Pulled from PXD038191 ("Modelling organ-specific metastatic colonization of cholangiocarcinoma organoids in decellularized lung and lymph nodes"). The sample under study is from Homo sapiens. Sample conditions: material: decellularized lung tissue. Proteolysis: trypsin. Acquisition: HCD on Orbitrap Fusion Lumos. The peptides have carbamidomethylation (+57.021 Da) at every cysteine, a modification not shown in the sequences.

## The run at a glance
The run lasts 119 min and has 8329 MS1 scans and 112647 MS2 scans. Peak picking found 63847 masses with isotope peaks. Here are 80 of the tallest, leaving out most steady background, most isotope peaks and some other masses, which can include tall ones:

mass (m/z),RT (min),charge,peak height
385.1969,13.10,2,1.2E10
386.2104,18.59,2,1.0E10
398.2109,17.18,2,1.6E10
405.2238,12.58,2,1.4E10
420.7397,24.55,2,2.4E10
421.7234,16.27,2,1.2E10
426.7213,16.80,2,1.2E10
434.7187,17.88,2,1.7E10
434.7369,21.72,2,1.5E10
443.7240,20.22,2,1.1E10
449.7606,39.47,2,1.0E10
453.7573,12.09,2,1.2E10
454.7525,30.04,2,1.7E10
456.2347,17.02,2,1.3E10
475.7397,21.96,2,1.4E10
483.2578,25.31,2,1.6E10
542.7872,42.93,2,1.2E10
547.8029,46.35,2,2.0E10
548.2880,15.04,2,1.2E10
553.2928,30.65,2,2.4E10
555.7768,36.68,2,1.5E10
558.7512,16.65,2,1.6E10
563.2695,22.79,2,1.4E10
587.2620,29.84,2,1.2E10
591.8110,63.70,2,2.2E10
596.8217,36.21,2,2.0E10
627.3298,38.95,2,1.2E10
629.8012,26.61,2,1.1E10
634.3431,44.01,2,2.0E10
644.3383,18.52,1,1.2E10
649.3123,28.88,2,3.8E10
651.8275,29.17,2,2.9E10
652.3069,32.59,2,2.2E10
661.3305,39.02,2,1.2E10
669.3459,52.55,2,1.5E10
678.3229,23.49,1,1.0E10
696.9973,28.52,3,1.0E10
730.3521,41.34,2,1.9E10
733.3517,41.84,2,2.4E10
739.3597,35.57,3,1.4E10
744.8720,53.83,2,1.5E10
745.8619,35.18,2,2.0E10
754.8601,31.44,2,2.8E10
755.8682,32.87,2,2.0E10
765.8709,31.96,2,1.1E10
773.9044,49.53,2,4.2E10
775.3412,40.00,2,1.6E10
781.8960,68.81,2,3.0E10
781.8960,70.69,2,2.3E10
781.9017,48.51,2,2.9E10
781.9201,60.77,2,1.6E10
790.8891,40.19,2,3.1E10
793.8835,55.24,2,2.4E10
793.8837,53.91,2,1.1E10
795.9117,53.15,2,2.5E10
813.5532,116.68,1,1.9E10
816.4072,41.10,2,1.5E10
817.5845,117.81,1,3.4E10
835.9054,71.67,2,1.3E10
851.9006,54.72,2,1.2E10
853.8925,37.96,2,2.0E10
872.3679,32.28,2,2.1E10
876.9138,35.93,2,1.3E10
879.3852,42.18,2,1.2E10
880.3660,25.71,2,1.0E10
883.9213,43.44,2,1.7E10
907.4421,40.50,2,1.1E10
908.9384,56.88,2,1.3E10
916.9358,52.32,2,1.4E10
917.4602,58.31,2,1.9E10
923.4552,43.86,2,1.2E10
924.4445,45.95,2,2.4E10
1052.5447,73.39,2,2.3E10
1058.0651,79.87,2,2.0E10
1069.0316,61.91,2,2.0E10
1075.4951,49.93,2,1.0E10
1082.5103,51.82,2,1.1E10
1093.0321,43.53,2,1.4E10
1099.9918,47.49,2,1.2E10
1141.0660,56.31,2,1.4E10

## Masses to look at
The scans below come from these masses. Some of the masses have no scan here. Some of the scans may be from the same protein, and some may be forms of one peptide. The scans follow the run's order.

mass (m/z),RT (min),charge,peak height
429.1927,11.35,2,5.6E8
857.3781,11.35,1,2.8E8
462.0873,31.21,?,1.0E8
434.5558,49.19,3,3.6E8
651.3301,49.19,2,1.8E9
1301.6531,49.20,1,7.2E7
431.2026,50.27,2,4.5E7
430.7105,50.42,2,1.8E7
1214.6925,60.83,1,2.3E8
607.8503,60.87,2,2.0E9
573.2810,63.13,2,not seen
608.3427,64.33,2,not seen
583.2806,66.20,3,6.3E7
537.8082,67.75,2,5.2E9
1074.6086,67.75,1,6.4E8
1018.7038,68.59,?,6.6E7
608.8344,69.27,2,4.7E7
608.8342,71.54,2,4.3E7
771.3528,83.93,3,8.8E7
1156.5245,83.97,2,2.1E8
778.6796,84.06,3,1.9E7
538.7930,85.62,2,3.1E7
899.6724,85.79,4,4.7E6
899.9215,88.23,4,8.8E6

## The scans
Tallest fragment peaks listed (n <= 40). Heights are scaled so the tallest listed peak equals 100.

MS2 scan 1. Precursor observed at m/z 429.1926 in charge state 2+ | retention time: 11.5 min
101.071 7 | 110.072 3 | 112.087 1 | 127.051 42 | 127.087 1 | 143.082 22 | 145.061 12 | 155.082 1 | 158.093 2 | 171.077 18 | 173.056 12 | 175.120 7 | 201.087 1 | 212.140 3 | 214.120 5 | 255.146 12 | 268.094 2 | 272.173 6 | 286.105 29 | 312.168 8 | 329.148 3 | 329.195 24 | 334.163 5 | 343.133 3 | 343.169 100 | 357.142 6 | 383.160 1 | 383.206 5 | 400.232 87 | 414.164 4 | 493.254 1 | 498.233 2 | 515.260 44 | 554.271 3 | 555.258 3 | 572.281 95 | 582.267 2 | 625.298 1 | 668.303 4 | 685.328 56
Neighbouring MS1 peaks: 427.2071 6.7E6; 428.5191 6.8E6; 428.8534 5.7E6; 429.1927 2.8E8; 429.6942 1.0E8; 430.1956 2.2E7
ID: GDP[+15.9949]GDAGPR
Confidence: 90%
From: Collagen alpha-2(VI) chain (COL6A2, P12110)
Explained peaks:
| m/z | ion |
|---|---|
| 112.087 | immonium R-NH3 |
| 127.087 | internal-GP-CO |
| 143.082 | internal-P[+15.9949]G-CO |
| 145.061 | a2 |
| 155.082 | internal-GP |
| 158.093 | y1-NH3 |
| 171.077 | internal-P[+15.9949]G |
| 173.056 | b2 |
| 175.120 | y1 |
| 255.146 | y2-NH3 |
| 268.094 | b3-H2O |
| 272.173 | y2 |
| 286.105 | b3 |
| 312.168 | y3-NH3 |
| 329.195 | y3 |
| 334.163 | y7-H2O^2+ |
| 343.169 | y7^2+ |
| 357.142 | internal-P[+15.9949]GDA |
| 383.206 | y4-NH3 |
| 400.232 | y4 |
| 414.164 | internal-P[+15.9949]GDAG |
| 498.233 | y5-NH3 |
| 515.260 | y5 |
| 554.271 | y6-H2O |
| 555.258 | y6-NH3 |
| 572.281 | y6 |
| 668.303 | y7-NH3 |
| 685.328 | y7 |

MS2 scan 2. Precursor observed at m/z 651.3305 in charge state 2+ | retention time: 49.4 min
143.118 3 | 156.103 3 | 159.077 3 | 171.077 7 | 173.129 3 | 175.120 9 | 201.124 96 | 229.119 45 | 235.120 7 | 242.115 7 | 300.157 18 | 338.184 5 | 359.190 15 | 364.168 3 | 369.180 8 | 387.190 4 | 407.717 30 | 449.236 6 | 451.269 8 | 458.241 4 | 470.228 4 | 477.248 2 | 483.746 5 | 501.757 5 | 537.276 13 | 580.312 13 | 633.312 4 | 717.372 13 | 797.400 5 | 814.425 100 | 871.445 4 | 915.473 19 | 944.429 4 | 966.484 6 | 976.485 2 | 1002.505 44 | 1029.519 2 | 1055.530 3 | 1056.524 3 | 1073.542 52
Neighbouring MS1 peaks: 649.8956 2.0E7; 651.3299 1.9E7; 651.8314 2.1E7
ID: DIASTPHELYR
Confidence: 99%
From: Collagen alpha-2(VI) chain (COL6A2, P12110)
Explained peaks:
| m/z | ion |
|---|---|
| 159.077 | internal-AS |
| 175.120 | y1 |
| 201.124 | a2 |
| 229.119 | b2 |
| 235.120 | internal-PH |
| 300.157 | b3 |
| 338.184 | y2 |
| 359.190 | y5^2+ |
| 369.180 | b4-H2O |
| 387.190 | b4 |
| 407.717 | y6^2+ |
| 449.236 | y7-H2O^2+ |
| 451.269 | y3 |
| 458.241 | y7^2+ |
| 470.228 | b5-H2O |
| 477.248 | internal-PHEL |
| 501.757 | y8^2+ |
| 537.276 | y9^2+ |
| 580.312 | y4 |
| 717.372 | y5 |
| 797.400 | y6-NH3 |
| 814.425 | y6 |
| 915.473 | y7 |
| 1002.505 | y8 |
| 1055.530 | y9-H2O |
| 1056.524 | y9-NH3 |
| 1073.542 | y9 |

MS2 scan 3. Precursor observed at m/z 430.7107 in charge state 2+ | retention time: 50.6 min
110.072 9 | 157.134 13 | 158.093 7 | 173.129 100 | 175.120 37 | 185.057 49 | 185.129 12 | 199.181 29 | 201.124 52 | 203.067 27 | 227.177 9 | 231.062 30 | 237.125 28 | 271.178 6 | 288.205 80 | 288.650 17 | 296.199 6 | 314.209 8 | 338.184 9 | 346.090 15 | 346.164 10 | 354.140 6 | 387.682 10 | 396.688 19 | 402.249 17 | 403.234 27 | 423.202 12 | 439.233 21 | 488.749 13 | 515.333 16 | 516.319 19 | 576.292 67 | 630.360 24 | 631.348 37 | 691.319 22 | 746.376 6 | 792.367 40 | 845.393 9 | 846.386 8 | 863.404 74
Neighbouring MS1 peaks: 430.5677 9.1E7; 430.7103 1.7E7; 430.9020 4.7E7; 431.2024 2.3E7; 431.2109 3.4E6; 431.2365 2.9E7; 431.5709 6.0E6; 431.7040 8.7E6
ID: DDDLNLR
Confidence: 85%
From: Collagen alpha-2(VI) chain (COL6A2, P12110)
Explained peaks:
| m/z | ion |
|---|---|
| 158.093 | y1-NH3 |
| 175.120 | y1 |
| 203.067 | a2 |
| 231.062 | b2 |
| 271.178 | y2-NH3 |
| 288.205 | y2 |
| 346.090 | b3 |
| 402.249 | y3 |
| 515.333 | y4 |
| 630.360 | y5 |
Further peaks fit a co-eluting peptide: LSIIATDHTYR (3+), giving b2 201.124, b3 314.209, y2 338.184, y3 439.233, y4 576.292, y5 691.319, y6 792.367, y7 863.404

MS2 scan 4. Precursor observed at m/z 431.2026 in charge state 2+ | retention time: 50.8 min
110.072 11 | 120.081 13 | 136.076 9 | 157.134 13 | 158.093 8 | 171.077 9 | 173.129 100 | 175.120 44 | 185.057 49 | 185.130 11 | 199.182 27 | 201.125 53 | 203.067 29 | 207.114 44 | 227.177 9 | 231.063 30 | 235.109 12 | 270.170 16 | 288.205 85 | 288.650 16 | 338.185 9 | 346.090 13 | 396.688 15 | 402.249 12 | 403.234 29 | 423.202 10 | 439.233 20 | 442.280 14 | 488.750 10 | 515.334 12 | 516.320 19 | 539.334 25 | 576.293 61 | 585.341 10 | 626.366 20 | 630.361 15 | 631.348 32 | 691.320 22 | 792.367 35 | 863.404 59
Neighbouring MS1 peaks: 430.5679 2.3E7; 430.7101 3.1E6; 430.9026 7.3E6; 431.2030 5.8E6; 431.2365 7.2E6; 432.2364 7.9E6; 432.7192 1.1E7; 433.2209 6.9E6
Against scan 3, the neutral mass is about 0.98 Da heavier. The peaks in common include scan 3's b2, b3, y1 and y2. Moved by the same mass: that scan's y3 to 403.234, y4 to 516.320, y5 to 631.348.
ID: DDDLN[+0.9840]LR
Confidence: 98%
From: Collagen alpha-2(VI) chain (COL6A2, P12110)
Explained peaks:
| m/z | ion |
|---|---|
| 158.093 | y1-NH3 |
| 175.120 | y1 |
| 203.067 | a2 |
| 231.063 | b2 |
| 288.205 | y2 |
| 346.090 | b3 |
| 403.234 | y3 |
| 516.320 | y4 |
| 631.348 | y5 |

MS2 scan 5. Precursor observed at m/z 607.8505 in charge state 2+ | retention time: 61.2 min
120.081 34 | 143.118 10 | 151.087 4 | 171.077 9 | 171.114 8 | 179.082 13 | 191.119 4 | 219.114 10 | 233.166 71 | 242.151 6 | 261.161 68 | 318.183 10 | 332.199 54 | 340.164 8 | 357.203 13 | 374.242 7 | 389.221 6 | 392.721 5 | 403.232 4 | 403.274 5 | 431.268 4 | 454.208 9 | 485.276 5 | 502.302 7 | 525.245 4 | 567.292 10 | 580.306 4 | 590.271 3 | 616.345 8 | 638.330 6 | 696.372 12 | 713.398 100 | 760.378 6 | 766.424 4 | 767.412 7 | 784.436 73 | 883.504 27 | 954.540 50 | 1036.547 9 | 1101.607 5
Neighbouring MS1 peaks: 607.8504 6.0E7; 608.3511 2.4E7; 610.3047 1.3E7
ID: LFAVAPNQNLK
Confidence: 99%
From: Collagen alpha-2(VI) chain (COL6A2, P12110)
Explained peaks:
| m/z | ion |
|---|---|
| 120.081 | immonium F |
| 143.118 | internal-AV-CO |
| 171.114 | internal-AV |
| 191.119 | internal-FA-CO |
| 219.114 | internal-FA |
| 233.166 | a2 |
| 242.151 | internal-AVA |
| 261.161 | b2 |
| 318.183 | internal-FAV |
| 332.199 | b3 |
| 340.164 | internal-PNQ |
| 357.203 | y6^2+ |
| 374.242 | y3 |
| 389.221 | internal-FAVA |
| 392.721 | y7^2+ |
| 403.274 | a4 |
| 431.268 | b4 |
| 454.208 | internal-PNQN |
| 485.276 | y4-NH3 |
| 502.302 | b5 |
| 567.292 | internal-PNQNL |
| 616.345 | y5 |
| 696.372 | b7-NH3 |
| 713.398 | b7 |
| 767.412 | y7-NH3 |
| 784.436 | y7 |
| 883.504 | y8 |
| 954.540 | y9 |
| 1101.607 | y10 |

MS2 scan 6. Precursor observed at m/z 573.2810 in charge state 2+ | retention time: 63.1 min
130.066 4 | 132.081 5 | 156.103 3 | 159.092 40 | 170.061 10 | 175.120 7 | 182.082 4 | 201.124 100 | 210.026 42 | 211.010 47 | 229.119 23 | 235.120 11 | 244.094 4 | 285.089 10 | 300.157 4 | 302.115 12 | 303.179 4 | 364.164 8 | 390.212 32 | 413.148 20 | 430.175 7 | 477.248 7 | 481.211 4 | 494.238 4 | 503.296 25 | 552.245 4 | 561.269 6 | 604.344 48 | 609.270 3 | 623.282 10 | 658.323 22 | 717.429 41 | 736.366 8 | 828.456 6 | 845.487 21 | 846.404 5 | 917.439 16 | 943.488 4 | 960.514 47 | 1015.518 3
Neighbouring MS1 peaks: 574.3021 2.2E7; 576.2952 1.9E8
Against scan 2, the neutral mass is about 156.10 Da lighter. Recurring here: that scan's b2 and b3. Shifted by that mass: that scan's y2 to 182.082 (y1 here), y5 to 561.269 (y4 here), y6 to 658.323 (y5 here), y8 to 846.404 (y7 here), y9 to 917.439 (y8 here).
ID: DIASTPHELY
Confidence: 75%
From: Collagen alpha-2(VI) chain (COL6A2, P12110), if the peptide is right
Explained peaks:
| m/z | ion |
|---|---|
| 182.082 | y1 |
| 201.124 | a2 |
| 229.119 | b2 |
| 300.157 | b3 |
| 364.164 | internal-PHE |
| 477.248 | internal-PHEL |
| 561.269 | y4 |
| 658.323 | y5 |
| 846.404 | y7 |
| 917.439 | y8 |

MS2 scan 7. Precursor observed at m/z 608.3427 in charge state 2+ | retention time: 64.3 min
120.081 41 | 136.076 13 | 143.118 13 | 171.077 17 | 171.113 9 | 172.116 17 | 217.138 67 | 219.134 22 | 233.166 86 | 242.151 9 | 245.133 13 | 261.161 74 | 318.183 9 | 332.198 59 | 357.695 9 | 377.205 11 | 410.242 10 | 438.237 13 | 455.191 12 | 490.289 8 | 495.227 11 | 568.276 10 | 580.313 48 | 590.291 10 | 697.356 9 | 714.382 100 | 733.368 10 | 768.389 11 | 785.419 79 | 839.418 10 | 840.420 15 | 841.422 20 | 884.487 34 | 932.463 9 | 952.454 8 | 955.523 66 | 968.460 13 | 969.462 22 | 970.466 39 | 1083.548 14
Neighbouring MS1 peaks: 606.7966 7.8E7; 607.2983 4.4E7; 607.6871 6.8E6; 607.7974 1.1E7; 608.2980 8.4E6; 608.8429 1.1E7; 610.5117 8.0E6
ID: LFAVAPNQN[+0.9840]LK
Confidence: 30%
Also possible: LFAVAPN[+0.9840]QNLK (prob. 25%); LFAVAPNQ[+0.9840]NLK (prob. 25%)
Positional isomers that this scan does not fully resolve.
From: Collagen alpha-2(VI) chain (COL6A2, P12110), if the peptide is right
Explained peaks, taking the likeliest candidate:
| m/z | ion |
|---|---|
| 120.081 | immonium F |
| 143.118 | internal-AV-CO |
| 171.113 | internal-AV |
| 233.166 | a2 |
| 242.151 | internal-AVA |
| 261.161 | b2 |
| 318.183 | internal-FAV |
| 332.198 | b3 |
| 357.695 | y6^2+ |
| 455.191 | internal-PNQN[+0.9840] |
| 568.276 | internal-PNQN[+0.9840]L |
| 697.356 | y6-NH3 |
| 714.382 | y6 |
| 768.389 | y7-NH3 |
| 785.419 | y7 |
| 884.487 | y8 |
| 955.523 | y9 |

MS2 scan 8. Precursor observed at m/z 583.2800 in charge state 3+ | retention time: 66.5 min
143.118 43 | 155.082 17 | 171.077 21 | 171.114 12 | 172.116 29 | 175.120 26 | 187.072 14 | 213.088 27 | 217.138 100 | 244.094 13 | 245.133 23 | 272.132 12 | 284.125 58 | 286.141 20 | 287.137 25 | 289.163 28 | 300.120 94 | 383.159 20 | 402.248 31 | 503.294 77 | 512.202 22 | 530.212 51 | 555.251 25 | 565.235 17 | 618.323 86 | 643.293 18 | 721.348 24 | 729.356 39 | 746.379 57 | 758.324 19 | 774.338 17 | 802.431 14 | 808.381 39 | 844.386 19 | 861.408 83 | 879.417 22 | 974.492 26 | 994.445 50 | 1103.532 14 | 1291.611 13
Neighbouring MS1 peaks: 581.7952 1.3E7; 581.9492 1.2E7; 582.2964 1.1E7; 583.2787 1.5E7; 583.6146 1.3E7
ID: MLPDSTEIDQDTINR
Confidence: 99%
From: Collagen alpha-2(VI) chain (COL6A2, P12110)
Explained peaks:
| m/z | ion |
|---|---|
| 175.120 | y1 |
| 213.088 | internal-PD |
| 217.138 | a2 |
| 244.094 | internal-DQ |
| 245.133 | b2 |
| 289.163 | y2 |
| 300.120 | internal-PDS |
| 402.248 | y3 |
| 503.294 | y4 |
| 530.212 | internal-PDSTE |
| 618.323 | y5 |
| 643.293 | internal-PDSTEI |
| 729.356 | y6-NH3 |
| 746.379 | y6 |
| 774.338 | b7 |
| 844.386 | y7-NH3 |
| 861.408 | y7 |
| 974.492 | y8 |
| 1103.532 | y9 |
| 1291.611 | y11 |

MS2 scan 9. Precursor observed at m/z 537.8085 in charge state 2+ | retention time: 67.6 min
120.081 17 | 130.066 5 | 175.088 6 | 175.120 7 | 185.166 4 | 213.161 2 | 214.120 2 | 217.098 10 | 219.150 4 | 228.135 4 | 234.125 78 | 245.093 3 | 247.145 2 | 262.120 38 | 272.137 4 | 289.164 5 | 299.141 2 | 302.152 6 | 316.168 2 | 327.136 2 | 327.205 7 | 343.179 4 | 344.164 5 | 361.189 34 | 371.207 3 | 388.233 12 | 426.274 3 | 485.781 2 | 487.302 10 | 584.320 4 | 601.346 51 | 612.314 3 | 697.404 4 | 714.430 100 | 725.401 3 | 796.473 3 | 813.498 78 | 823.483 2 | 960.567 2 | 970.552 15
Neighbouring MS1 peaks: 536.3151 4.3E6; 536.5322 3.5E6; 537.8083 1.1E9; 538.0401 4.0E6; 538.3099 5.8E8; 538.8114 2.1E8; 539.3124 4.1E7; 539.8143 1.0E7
ID: NFVINVVNR
Confidence: 99%
From: Collagen alpha-2(VI) chain (COL6A2, P12110)
Explained peaks:
| m/z | ion |
|---|---|
| 120.081 | immonium F |
| 175.120 | y1 |
| 185.166 | internal-VI-CO |
| 213.161 | internal-VI |
| 214.120 | internal-NV |
| 219.150 | internal-FV-CO |
| 228.135 | internal-IN |
| 234.125 | a2 |
| 245.093 | b2-NH3 |
| 247.145 | internal-FV |
| 262.120 | b2 |
| 272.137 | y2-NH3 |
| 289.164 | y2 |
| 327.205 | internal-VIN |
| 343.179 | b3-H2O |
| 344.164 | b3-NH3 |
| 361.189 | b3 |
| 371.207 | y3-NH3 |
| 388.233 | y3 |
| 426.274 | internal-VINV |
| 487.302 | y4 |
| 584.320 | y5-NH3 |
| 601.346 | y5 |
| 697.404 | y6-NH3 |
| 714.430 | y6 |
| 796.473 | y7-NH3 |
| 813.498 | y7 |
| 960.567 | y8 |

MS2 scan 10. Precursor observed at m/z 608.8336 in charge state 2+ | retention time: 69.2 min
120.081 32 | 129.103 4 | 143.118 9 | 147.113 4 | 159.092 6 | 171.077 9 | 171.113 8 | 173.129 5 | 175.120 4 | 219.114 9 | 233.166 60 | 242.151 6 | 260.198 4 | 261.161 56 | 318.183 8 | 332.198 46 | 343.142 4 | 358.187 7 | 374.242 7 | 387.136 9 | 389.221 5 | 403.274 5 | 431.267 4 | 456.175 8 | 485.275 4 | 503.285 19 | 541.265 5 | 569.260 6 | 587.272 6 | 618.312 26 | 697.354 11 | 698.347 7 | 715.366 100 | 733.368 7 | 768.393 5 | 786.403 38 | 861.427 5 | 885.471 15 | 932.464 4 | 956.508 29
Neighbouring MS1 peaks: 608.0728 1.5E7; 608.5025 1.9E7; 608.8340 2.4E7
Against scan 5, the neutral mass is about 1.97 Da heavier. The peaks in common include that scan's b2, b3, b4 and y3. Shifted by that mass, divided by the ion's charge: scan 5's y5 to 618.312, y6^2+ to 358.187, y7 to 786.403, y8 to 885.471, y9 to 956.508.
ID: LFAVAPN[+0.9840]Q[+0.9840]NLK
Confidence: 90%
Also possible: LFAVAPN[+0.9840]QN[+0.9840]LK (prob. 10%)
Positional isomers that this scan does not fully resolve.
From: Collagen alpha-2(VI) chain (COL6A2, P12110)
Explained peaks, taking the likeliest candidate:
| m/z | ion |
|---|---|
| 120.081 | immonium F |
| 129.103 | y1-H2O |
| 143.118 | internal-AV-CO |
| 147.113 | y1 |
| 171.113 | internal-AV |
| 219.114 | internal-FA |
| 233.166 | a2 |
| 242.151 | internal-AVA |
| 260.198 | y2 |
| 261.161 | b2 |
| 318.183 | internal-FAV |
| 332.198 | b3 |
| 358.187 | y6^2+ |
| 374.242 | y3 |
| 389.221 | internal-FAVA |
| 403.274 | a4 |
| 431.267 | b4 |
| 456.175 | internal-PN[+0.9840]Q[+0.9840]N |
| 485.275 | y4-H2O |
| 503.285 | y4 |
| 569.260 | internal-PN[+0.9840]Q[+0.9840]NL |
| 618.312 | y5 |
| 697.354 | b7-NH3 |
| 715.366 | y6 |
| 786.403 | y7 |
| 885.471 | y8 |
| 956.508 | y9 |

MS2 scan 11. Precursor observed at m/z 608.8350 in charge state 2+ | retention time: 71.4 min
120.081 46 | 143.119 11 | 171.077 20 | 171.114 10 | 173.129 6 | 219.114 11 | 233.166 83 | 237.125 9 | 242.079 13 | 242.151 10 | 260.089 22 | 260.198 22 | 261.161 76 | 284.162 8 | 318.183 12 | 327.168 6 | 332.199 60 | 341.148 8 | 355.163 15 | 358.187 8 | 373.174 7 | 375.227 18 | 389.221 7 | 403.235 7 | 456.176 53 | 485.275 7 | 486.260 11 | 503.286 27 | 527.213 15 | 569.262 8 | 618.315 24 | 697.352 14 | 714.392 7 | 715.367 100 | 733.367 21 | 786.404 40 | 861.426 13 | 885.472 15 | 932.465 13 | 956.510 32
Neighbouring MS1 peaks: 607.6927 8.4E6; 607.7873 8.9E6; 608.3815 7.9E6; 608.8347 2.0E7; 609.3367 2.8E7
The same precursor as scan 10, but 2 min later. A modification may sit on another residue here, which would move the fragments between the two sites. Recurring here: that scan's y2, y4, y5, y6, y6^2+, y7, y8 and y9.
ID: LFAVAPN[+0.9840]QN[+0.9840]LK
Confidence: 98%
From: Collagen alpha-2(VI) chain (COL6A2, P12110)
Explained peaks:
| m/z | ion |
|---|---|
| 120.081 | immonium F |
| 143.119 | internal-AV-CO |
| 171.114 | internal-AV |
| 219.114 | internal-FA |
| 233.166 | a2 |
| 242.151 | internal-AVA |
| 260.198 | y2 |
| 261.161 | b2 |
| 318.183 | internal-FAV |
| 332.199 | b3 |
| 341.148 | internal-PN[+0.9840]Q |
| 358.187 | y6^2+ |
| 375.227 | y3 |
| 389.221 | internal-FAVA |
| 456.176 | internal-PN[+0.9840]QN[+0.9840] |
| 485.275 | y4-H2O |
| 486.260 | y4-NH3 |
| 503.286 | y4 |
| 569.262 | internal-PN[+0.9840]QN[+0.9840]L |
| 618.315 | y5 |
| 714.392 | b7 |
| 715.367 | y6 |
| 786.404 | y7 |
| 885.472 | y8 |
| 956.510 | y9 |

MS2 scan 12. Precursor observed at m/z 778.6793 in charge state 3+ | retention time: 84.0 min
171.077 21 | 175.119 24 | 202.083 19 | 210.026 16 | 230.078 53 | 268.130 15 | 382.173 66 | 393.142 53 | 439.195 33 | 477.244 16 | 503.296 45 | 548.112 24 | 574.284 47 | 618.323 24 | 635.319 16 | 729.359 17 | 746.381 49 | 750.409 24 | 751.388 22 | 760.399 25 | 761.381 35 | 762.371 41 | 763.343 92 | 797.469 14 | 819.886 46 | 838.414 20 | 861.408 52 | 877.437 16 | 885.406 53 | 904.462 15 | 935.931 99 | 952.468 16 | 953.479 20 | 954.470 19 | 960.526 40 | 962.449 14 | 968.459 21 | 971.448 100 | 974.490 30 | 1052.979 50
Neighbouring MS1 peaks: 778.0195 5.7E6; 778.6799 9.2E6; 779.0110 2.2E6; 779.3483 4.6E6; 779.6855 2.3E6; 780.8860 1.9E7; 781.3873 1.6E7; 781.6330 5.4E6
Relative to scan 8, this peptide measures about 586.20 Da heavier. Recurring here: that scan's y1, y4, y5, y6, y7 and y8.
ID: NDYATMLPDSTEIDQDTINR with a sodium ion in place of a proton (+21.982 Da); the site is not settled
Confidence: 90%
From: Collagen alpha-2(VI) chain (COL6A2, P12110)
Explained peaks:
| m/z | ion |
|---|---|
| 175.119 | y1 |
| 202.083 | a2 |
| 230.078 | b2 |
| 393.142 | b3 |
| 503.296 | y4 |
| 618.323 | y5 |
| 729.359 | y6-NH3 |
| 746.381 | y6 |
| 763.343 | y13^2+ |
| 819.886 | y14^2+ |
| 861.408 | y7 |
| 885.406 | y15^2+ |
| 935.931 | y16^2+ |
| 962.449 | y17-H2O^2+ |
| 971.448 | y17^2+ |
| 974.490 | y8 |
| 1052.979 | y18^2+ |

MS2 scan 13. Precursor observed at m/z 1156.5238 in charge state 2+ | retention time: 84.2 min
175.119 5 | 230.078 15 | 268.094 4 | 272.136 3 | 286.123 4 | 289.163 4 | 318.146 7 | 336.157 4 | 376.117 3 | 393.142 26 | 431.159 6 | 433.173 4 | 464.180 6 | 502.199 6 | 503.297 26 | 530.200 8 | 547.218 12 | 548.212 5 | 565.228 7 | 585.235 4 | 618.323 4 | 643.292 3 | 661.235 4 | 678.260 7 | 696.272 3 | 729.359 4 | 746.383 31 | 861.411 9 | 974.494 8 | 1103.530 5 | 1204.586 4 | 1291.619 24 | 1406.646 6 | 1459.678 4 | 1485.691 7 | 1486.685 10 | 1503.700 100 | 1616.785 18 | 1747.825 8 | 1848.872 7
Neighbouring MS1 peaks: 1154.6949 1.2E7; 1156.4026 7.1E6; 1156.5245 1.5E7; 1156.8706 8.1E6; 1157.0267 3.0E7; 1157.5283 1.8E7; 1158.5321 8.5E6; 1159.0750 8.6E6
Against scan 12, the neutral mass is about 21.98 Da lighter. Shared peaks include that scan's b2, b3, y1, y4, y5, y6, y7 and y8.
ID: NDYATMLPDSTEIDQDTINR
Confidence: 99%
From: Collagen alpha-2(VI) chain (COL6A2, P12110)
Explained peaks:
| m/z | ion |
|---|---|
| 175.119 | y1 |
| 230.078 | b2 |
| 272.136 | y2-NH3 |
| 289.163 | y2 |
| 318.146 | internal-YAT-H2O |
| 336.157 | internal-YAT |
| 376.117 | b3-NH3 |
| 393.142 | b3 |
| 464.180 | b4 |
| 503.297 | y4 |
| 547.218 | b5-H2O |
| 565.228 | b5 |
| 618.323 | y5 |
| 643.292 | internal-PDSTEI |
| 678.260 | b6-H2O |
| 696.272 | b6 |
| 729.359 | y6-NH3 |
| 746.383 | y6 |
| 861.411 | y7 |
| 974.494 | y8 |
| 1103.530 | y9 |
| 1204.586 | y10 |
| 1291.619 | y11 |
| 1406.646 | y12 |
| 1485.691 | y13-H2O |
| 1486.685 | y13-NH3 |
| 1503.700 | y13 |
| 1616.785 | y14 |
| 1747.825 | y15 |
| 1848.872 | y16 |

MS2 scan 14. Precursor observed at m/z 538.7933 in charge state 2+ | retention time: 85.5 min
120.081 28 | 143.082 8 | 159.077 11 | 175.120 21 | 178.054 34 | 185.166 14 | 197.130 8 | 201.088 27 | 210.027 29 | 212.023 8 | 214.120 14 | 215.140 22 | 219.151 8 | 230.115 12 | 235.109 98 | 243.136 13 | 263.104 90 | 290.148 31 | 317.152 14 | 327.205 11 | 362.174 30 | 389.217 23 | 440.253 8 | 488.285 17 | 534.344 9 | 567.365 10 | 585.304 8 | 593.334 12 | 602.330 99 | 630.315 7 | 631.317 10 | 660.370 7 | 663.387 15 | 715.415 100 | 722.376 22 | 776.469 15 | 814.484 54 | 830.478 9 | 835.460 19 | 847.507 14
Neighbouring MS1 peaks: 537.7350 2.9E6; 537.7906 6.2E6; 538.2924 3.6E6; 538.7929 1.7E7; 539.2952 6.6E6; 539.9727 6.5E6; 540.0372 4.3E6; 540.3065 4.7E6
ID: N[+0.9840]FVINVVN[+0.9840]R
Confidence: 98%
From: Collagen alpha-2(VI) chain (COL6A2, P12110)
Explained peaks:
| m/z | ion |
|---|---|
| 120.081 | immonium F |
| 175.120 | y1 |
| 214.120 | internal-NV |
| 235.109 | a2 |
| 263.104 | b2 |
| 290.148 | y2 |
| 327.205 | internal-VIN |
| 362.174 | b3 |
| 389.217 | y3 |
| 488.285 | y4 |
| 585.304 | y5-NH3 |
| 602.330 | y5 |
| 715.415 | y6 |
| 814.484 | y7 |

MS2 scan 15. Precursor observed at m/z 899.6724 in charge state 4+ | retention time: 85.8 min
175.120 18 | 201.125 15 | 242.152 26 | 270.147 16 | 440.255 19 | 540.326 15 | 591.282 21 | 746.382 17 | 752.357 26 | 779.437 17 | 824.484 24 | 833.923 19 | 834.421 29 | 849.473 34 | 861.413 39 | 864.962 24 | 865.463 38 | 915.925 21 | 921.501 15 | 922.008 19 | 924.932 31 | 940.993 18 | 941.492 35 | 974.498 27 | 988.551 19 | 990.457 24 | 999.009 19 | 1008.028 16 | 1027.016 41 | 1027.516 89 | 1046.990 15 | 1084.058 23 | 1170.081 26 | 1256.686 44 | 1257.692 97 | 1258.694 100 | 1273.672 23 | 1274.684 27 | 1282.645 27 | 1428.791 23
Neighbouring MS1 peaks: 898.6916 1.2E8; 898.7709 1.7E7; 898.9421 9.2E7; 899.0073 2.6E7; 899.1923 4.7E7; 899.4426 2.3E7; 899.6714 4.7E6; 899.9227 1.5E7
ID: DIASTPHELYRN[+0.9840]DYATMLPDSTEIDQDTINR
Confidence: 40%
From: Collagen alpha-2(VI) chain (COL6A2, P12110), if the peptide is right
Explained peaks:
| m/z | ion |
|---|---|
| 175.120 | y1 |
| 201.125 | a2 |
| 746.382 | y6 |
| 752.357 | y13^2+ |
| 861.413 | y7 |
| 915.925 | b16-H2O^2+ |
| 924.932 | b16^2+ |
| 974.498 | y8 |
| 990.457 | b17^2+ |
| 1046.990 | b18^2+ |

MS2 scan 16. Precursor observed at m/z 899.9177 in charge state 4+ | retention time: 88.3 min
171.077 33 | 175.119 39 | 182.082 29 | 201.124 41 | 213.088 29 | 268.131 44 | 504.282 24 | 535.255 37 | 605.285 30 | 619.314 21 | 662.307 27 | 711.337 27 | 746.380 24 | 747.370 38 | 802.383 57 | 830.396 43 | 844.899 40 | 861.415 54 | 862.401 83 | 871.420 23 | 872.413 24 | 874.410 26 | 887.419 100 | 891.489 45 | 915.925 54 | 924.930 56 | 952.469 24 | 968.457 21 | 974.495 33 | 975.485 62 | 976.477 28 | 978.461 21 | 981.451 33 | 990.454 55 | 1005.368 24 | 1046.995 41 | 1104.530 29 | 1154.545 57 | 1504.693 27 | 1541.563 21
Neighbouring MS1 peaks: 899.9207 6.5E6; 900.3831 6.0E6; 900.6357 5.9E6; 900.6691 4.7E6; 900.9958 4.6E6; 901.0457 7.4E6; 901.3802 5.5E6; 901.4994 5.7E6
ID: DIASTPHELYRN[+0.9840]DYATMLPDSTEIDQDTIN[+0.9840]R
Confidence: 75%
From: Collagen alpha-2(VI) chain (COL6A2, P12110), if the peptide is right
Explained peaks:
| m/z | ion |
|---|---|
| 175.119 | y1 |
| 201.124 | a2 |
| 213.088 | internal-PD |
| 504.282 | y4 |
| 619.314 | y5 |
| 747.370 | y6 |
| 862.401 | y7 |
| 874.410 | b15^2+ |
| 915.925 | b16-H2O^2+ |
| 924.930 | b16^2+ |
| 975.485 | y8 |
| 981.451 | b17-H2O^2+ |
| 990.454 | b17^2+ |
| 1046.995 | b18^2+ |
| 1104.530 | y9 |
| 1504.693 | y13 |

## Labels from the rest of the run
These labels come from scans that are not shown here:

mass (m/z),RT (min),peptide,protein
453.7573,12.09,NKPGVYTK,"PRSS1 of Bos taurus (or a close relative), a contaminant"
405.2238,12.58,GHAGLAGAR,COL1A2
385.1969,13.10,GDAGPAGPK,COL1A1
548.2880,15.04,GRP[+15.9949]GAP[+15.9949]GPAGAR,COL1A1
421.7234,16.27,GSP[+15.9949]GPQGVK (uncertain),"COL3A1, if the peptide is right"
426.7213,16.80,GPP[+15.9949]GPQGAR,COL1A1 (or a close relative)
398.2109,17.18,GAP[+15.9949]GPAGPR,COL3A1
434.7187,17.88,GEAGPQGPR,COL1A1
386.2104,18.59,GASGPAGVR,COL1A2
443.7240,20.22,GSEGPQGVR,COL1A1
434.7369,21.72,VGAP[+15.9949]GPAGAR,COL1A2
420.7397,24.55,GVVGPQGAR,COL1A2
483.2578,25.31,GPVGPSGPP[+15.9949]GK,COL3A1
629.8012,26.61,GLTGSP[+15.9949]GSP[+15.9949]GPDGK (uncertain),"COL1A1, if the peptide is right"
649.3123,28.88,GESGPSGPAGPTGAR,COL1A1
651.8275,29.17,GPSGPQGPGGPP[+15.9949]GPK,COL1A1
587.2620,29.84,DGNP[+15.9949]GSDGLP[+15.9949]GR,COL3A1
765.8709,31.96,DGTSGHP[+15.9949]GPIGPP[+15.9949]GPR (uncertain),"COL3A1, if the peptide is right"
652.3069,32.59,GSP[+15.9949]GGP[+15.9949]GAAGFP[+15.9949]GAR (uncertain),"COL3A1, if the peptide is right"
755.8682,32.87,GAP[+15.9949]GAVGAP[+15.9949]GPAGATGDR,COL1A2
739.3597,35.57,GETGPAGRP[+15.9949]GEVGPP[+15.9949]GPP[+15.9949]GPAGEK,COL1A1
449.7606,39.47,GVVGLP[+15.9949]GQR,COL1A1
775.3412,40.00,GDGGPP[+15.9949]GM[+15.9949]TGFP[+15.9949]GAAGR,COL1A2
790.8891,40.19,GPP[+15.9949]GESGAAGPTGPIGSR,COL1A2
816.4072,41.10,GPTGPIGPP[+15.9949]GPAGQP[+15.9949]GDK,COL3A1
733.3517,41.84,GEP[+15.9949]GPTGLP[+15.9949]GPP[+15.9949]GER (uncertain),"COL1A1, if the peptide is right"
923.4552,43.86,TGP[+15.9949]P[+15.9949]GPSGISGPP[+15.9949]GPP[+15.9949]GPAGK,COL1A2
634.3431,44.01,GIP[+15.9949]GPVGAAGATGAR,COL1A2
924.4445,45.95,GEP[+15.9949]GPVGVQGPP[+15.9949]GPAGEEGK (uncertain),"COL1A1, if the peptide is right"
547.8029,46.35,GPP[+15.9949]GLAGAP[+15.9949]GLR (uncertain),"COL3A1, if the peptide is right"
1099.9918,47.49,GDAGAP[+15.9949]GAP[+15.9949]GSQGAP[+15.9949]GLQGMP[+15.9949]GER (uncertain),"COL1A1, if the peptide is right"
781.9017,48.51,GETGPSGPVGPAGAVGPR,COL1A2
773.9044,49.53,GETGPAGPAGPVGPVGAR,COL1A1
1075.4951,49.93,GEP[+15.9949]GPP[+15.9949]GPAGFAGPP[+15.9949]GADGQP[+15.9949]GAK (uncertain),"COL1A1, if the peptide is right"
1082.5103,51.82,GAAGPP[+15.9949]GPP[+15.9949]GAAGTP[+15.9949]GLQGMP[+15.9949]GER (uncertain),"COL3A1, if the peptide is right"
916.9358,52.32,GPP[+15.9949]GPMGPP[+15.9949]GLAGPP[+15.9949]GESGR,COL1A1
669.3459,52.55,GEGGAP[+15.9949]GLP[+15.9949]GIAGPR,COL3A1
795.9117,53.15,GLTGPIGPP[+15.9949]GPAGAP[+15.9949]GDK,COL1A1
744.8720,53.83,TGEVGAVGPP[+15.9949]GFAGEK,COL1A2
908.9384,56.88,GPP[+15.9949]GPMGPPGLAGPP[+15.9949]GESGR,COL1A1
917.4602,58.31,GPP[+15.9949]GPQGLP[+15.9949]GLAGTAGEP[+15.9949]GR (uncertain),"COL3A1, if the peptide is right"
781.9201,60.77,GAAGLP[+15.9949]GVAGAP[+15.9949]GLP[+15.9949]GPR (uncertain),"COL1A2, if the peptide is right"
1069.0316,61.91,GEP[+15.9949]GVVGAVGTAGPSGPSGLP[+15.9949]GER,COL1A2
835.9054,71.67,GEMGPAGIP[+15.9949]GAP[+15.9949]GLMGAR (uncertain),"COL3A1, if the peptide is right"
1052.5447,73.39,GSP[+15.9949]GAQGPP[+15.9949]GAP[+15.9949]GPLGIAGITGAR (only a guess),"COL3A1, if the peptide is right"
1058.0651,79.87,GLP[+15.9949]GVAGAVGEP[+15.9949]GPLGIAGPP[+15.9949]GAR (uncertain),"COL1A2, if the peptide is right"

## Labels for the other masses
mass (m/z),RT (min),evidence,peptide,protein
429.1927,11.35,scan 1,GDP[+15.9949]GDAGPR,COL6A2
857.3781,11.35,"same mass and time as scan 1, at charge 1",GDP[+15.9949]GDAGPR,COL6A2
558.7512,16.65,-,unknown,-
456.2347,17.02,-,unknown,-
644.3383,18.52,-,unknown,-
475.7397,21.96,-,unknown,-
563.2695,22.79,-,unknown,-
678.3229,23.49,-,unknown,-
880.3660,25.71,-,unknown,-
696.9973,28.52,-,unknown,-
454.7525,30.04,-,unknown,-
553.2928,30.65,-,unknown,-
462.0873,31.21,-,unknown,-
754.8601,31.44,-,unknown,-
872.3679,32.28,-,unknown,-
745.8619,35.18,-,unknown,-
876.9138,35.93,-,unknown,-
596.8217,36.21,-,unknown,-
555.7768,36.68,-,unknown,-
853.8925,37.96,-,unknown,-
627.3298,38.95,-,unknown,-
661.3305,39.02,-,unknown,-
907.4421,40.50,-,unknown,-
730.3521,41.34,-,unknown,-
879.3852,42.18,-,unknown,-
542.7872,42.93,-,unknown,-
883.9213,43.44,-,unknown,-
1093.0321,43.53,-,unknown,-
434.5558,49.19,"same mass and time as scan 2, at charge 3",DIASTPHELYR,COL6A2
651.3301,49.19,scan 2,DIASTPHELYR,COL6A2
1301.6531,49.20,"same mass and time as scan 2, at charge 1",DIASTPHELYR,COL6A2
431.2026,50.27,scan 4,DDDLN[+0.9840]LR,COL6A2
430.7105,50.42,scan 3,DDDLNLR,COL6A2
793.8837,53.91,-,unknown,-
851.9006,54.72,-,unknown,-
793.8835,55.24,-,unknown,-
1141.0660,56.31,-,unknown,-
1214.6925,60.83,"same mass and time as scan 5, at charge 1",LFAVAPNQNLK,COL6A2
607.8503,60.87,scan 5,LFAVAPNQNLK,COL6A2
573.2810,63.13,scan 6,DIASTPHELY (uncertain),"COL6A2, if the peptide is right"
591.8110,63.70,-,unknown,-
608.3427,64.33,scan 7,LFAVAPNQN[+0.9840]LK (only a guess),"COL6A2, if the peptide is right"
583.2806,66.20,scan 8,MLPDSTEIDQDTINR,COL6A2
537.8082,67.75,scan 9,NFVINVVNR,COL6A2
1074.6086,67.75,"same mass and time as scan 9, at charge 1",NFVINVVNR,COL6A2
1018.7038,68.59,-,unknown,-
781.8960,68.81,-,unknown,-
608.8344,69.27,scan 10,LFAVAPN[+0.9840]Q[+0.9840]NLK (site uncertain),COL6A2
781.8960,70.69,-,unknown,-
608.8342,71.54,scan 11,LFAVAPN[+0.9840]QN[+0.9840]LK,COL6A2
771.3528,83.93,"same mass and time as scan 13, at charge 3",NDYATMLPDSTEIDQDTINR,COL6A2
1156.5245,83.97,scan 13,NDYATMLPDSTEIDQDTINR,COL6A2
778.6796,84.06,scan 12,NDYATMLPDSTEIDQDTINR + a sodium ion in place of a proton (+21.982 Da) (site open),COL6A2
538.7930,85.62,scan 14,N[+0.9840]FVINVVN[+0.9840]R,COL6A2
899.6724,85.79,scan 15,DIASTPHELYRN[+0.9840]DYATMLPDSTEIDQDTINR (only a guess),"COL6A2, if the peptide is right"
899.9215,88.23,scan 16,DIASTPHELYRN[+0.9840]DYATMLPDSTEIDQDTIN[+0.9840]R (uncertain),"COL6A2, if the peptide is right"
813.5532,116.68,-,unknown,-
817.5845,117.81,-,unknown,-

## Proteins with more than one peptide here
- Scans 1, 2, 3, 4, 5, 8, 9, 10, 11, 12, 13 and 14: 7 peptides of Collagen alpha-2(VI) chain (COL6A2, P12110). These scans cover residues 187-197, 203-233, 490-498, 636-644 and 739-745 of its 1019 residues. Scans 6, 7, 15 and 16 may belong here too.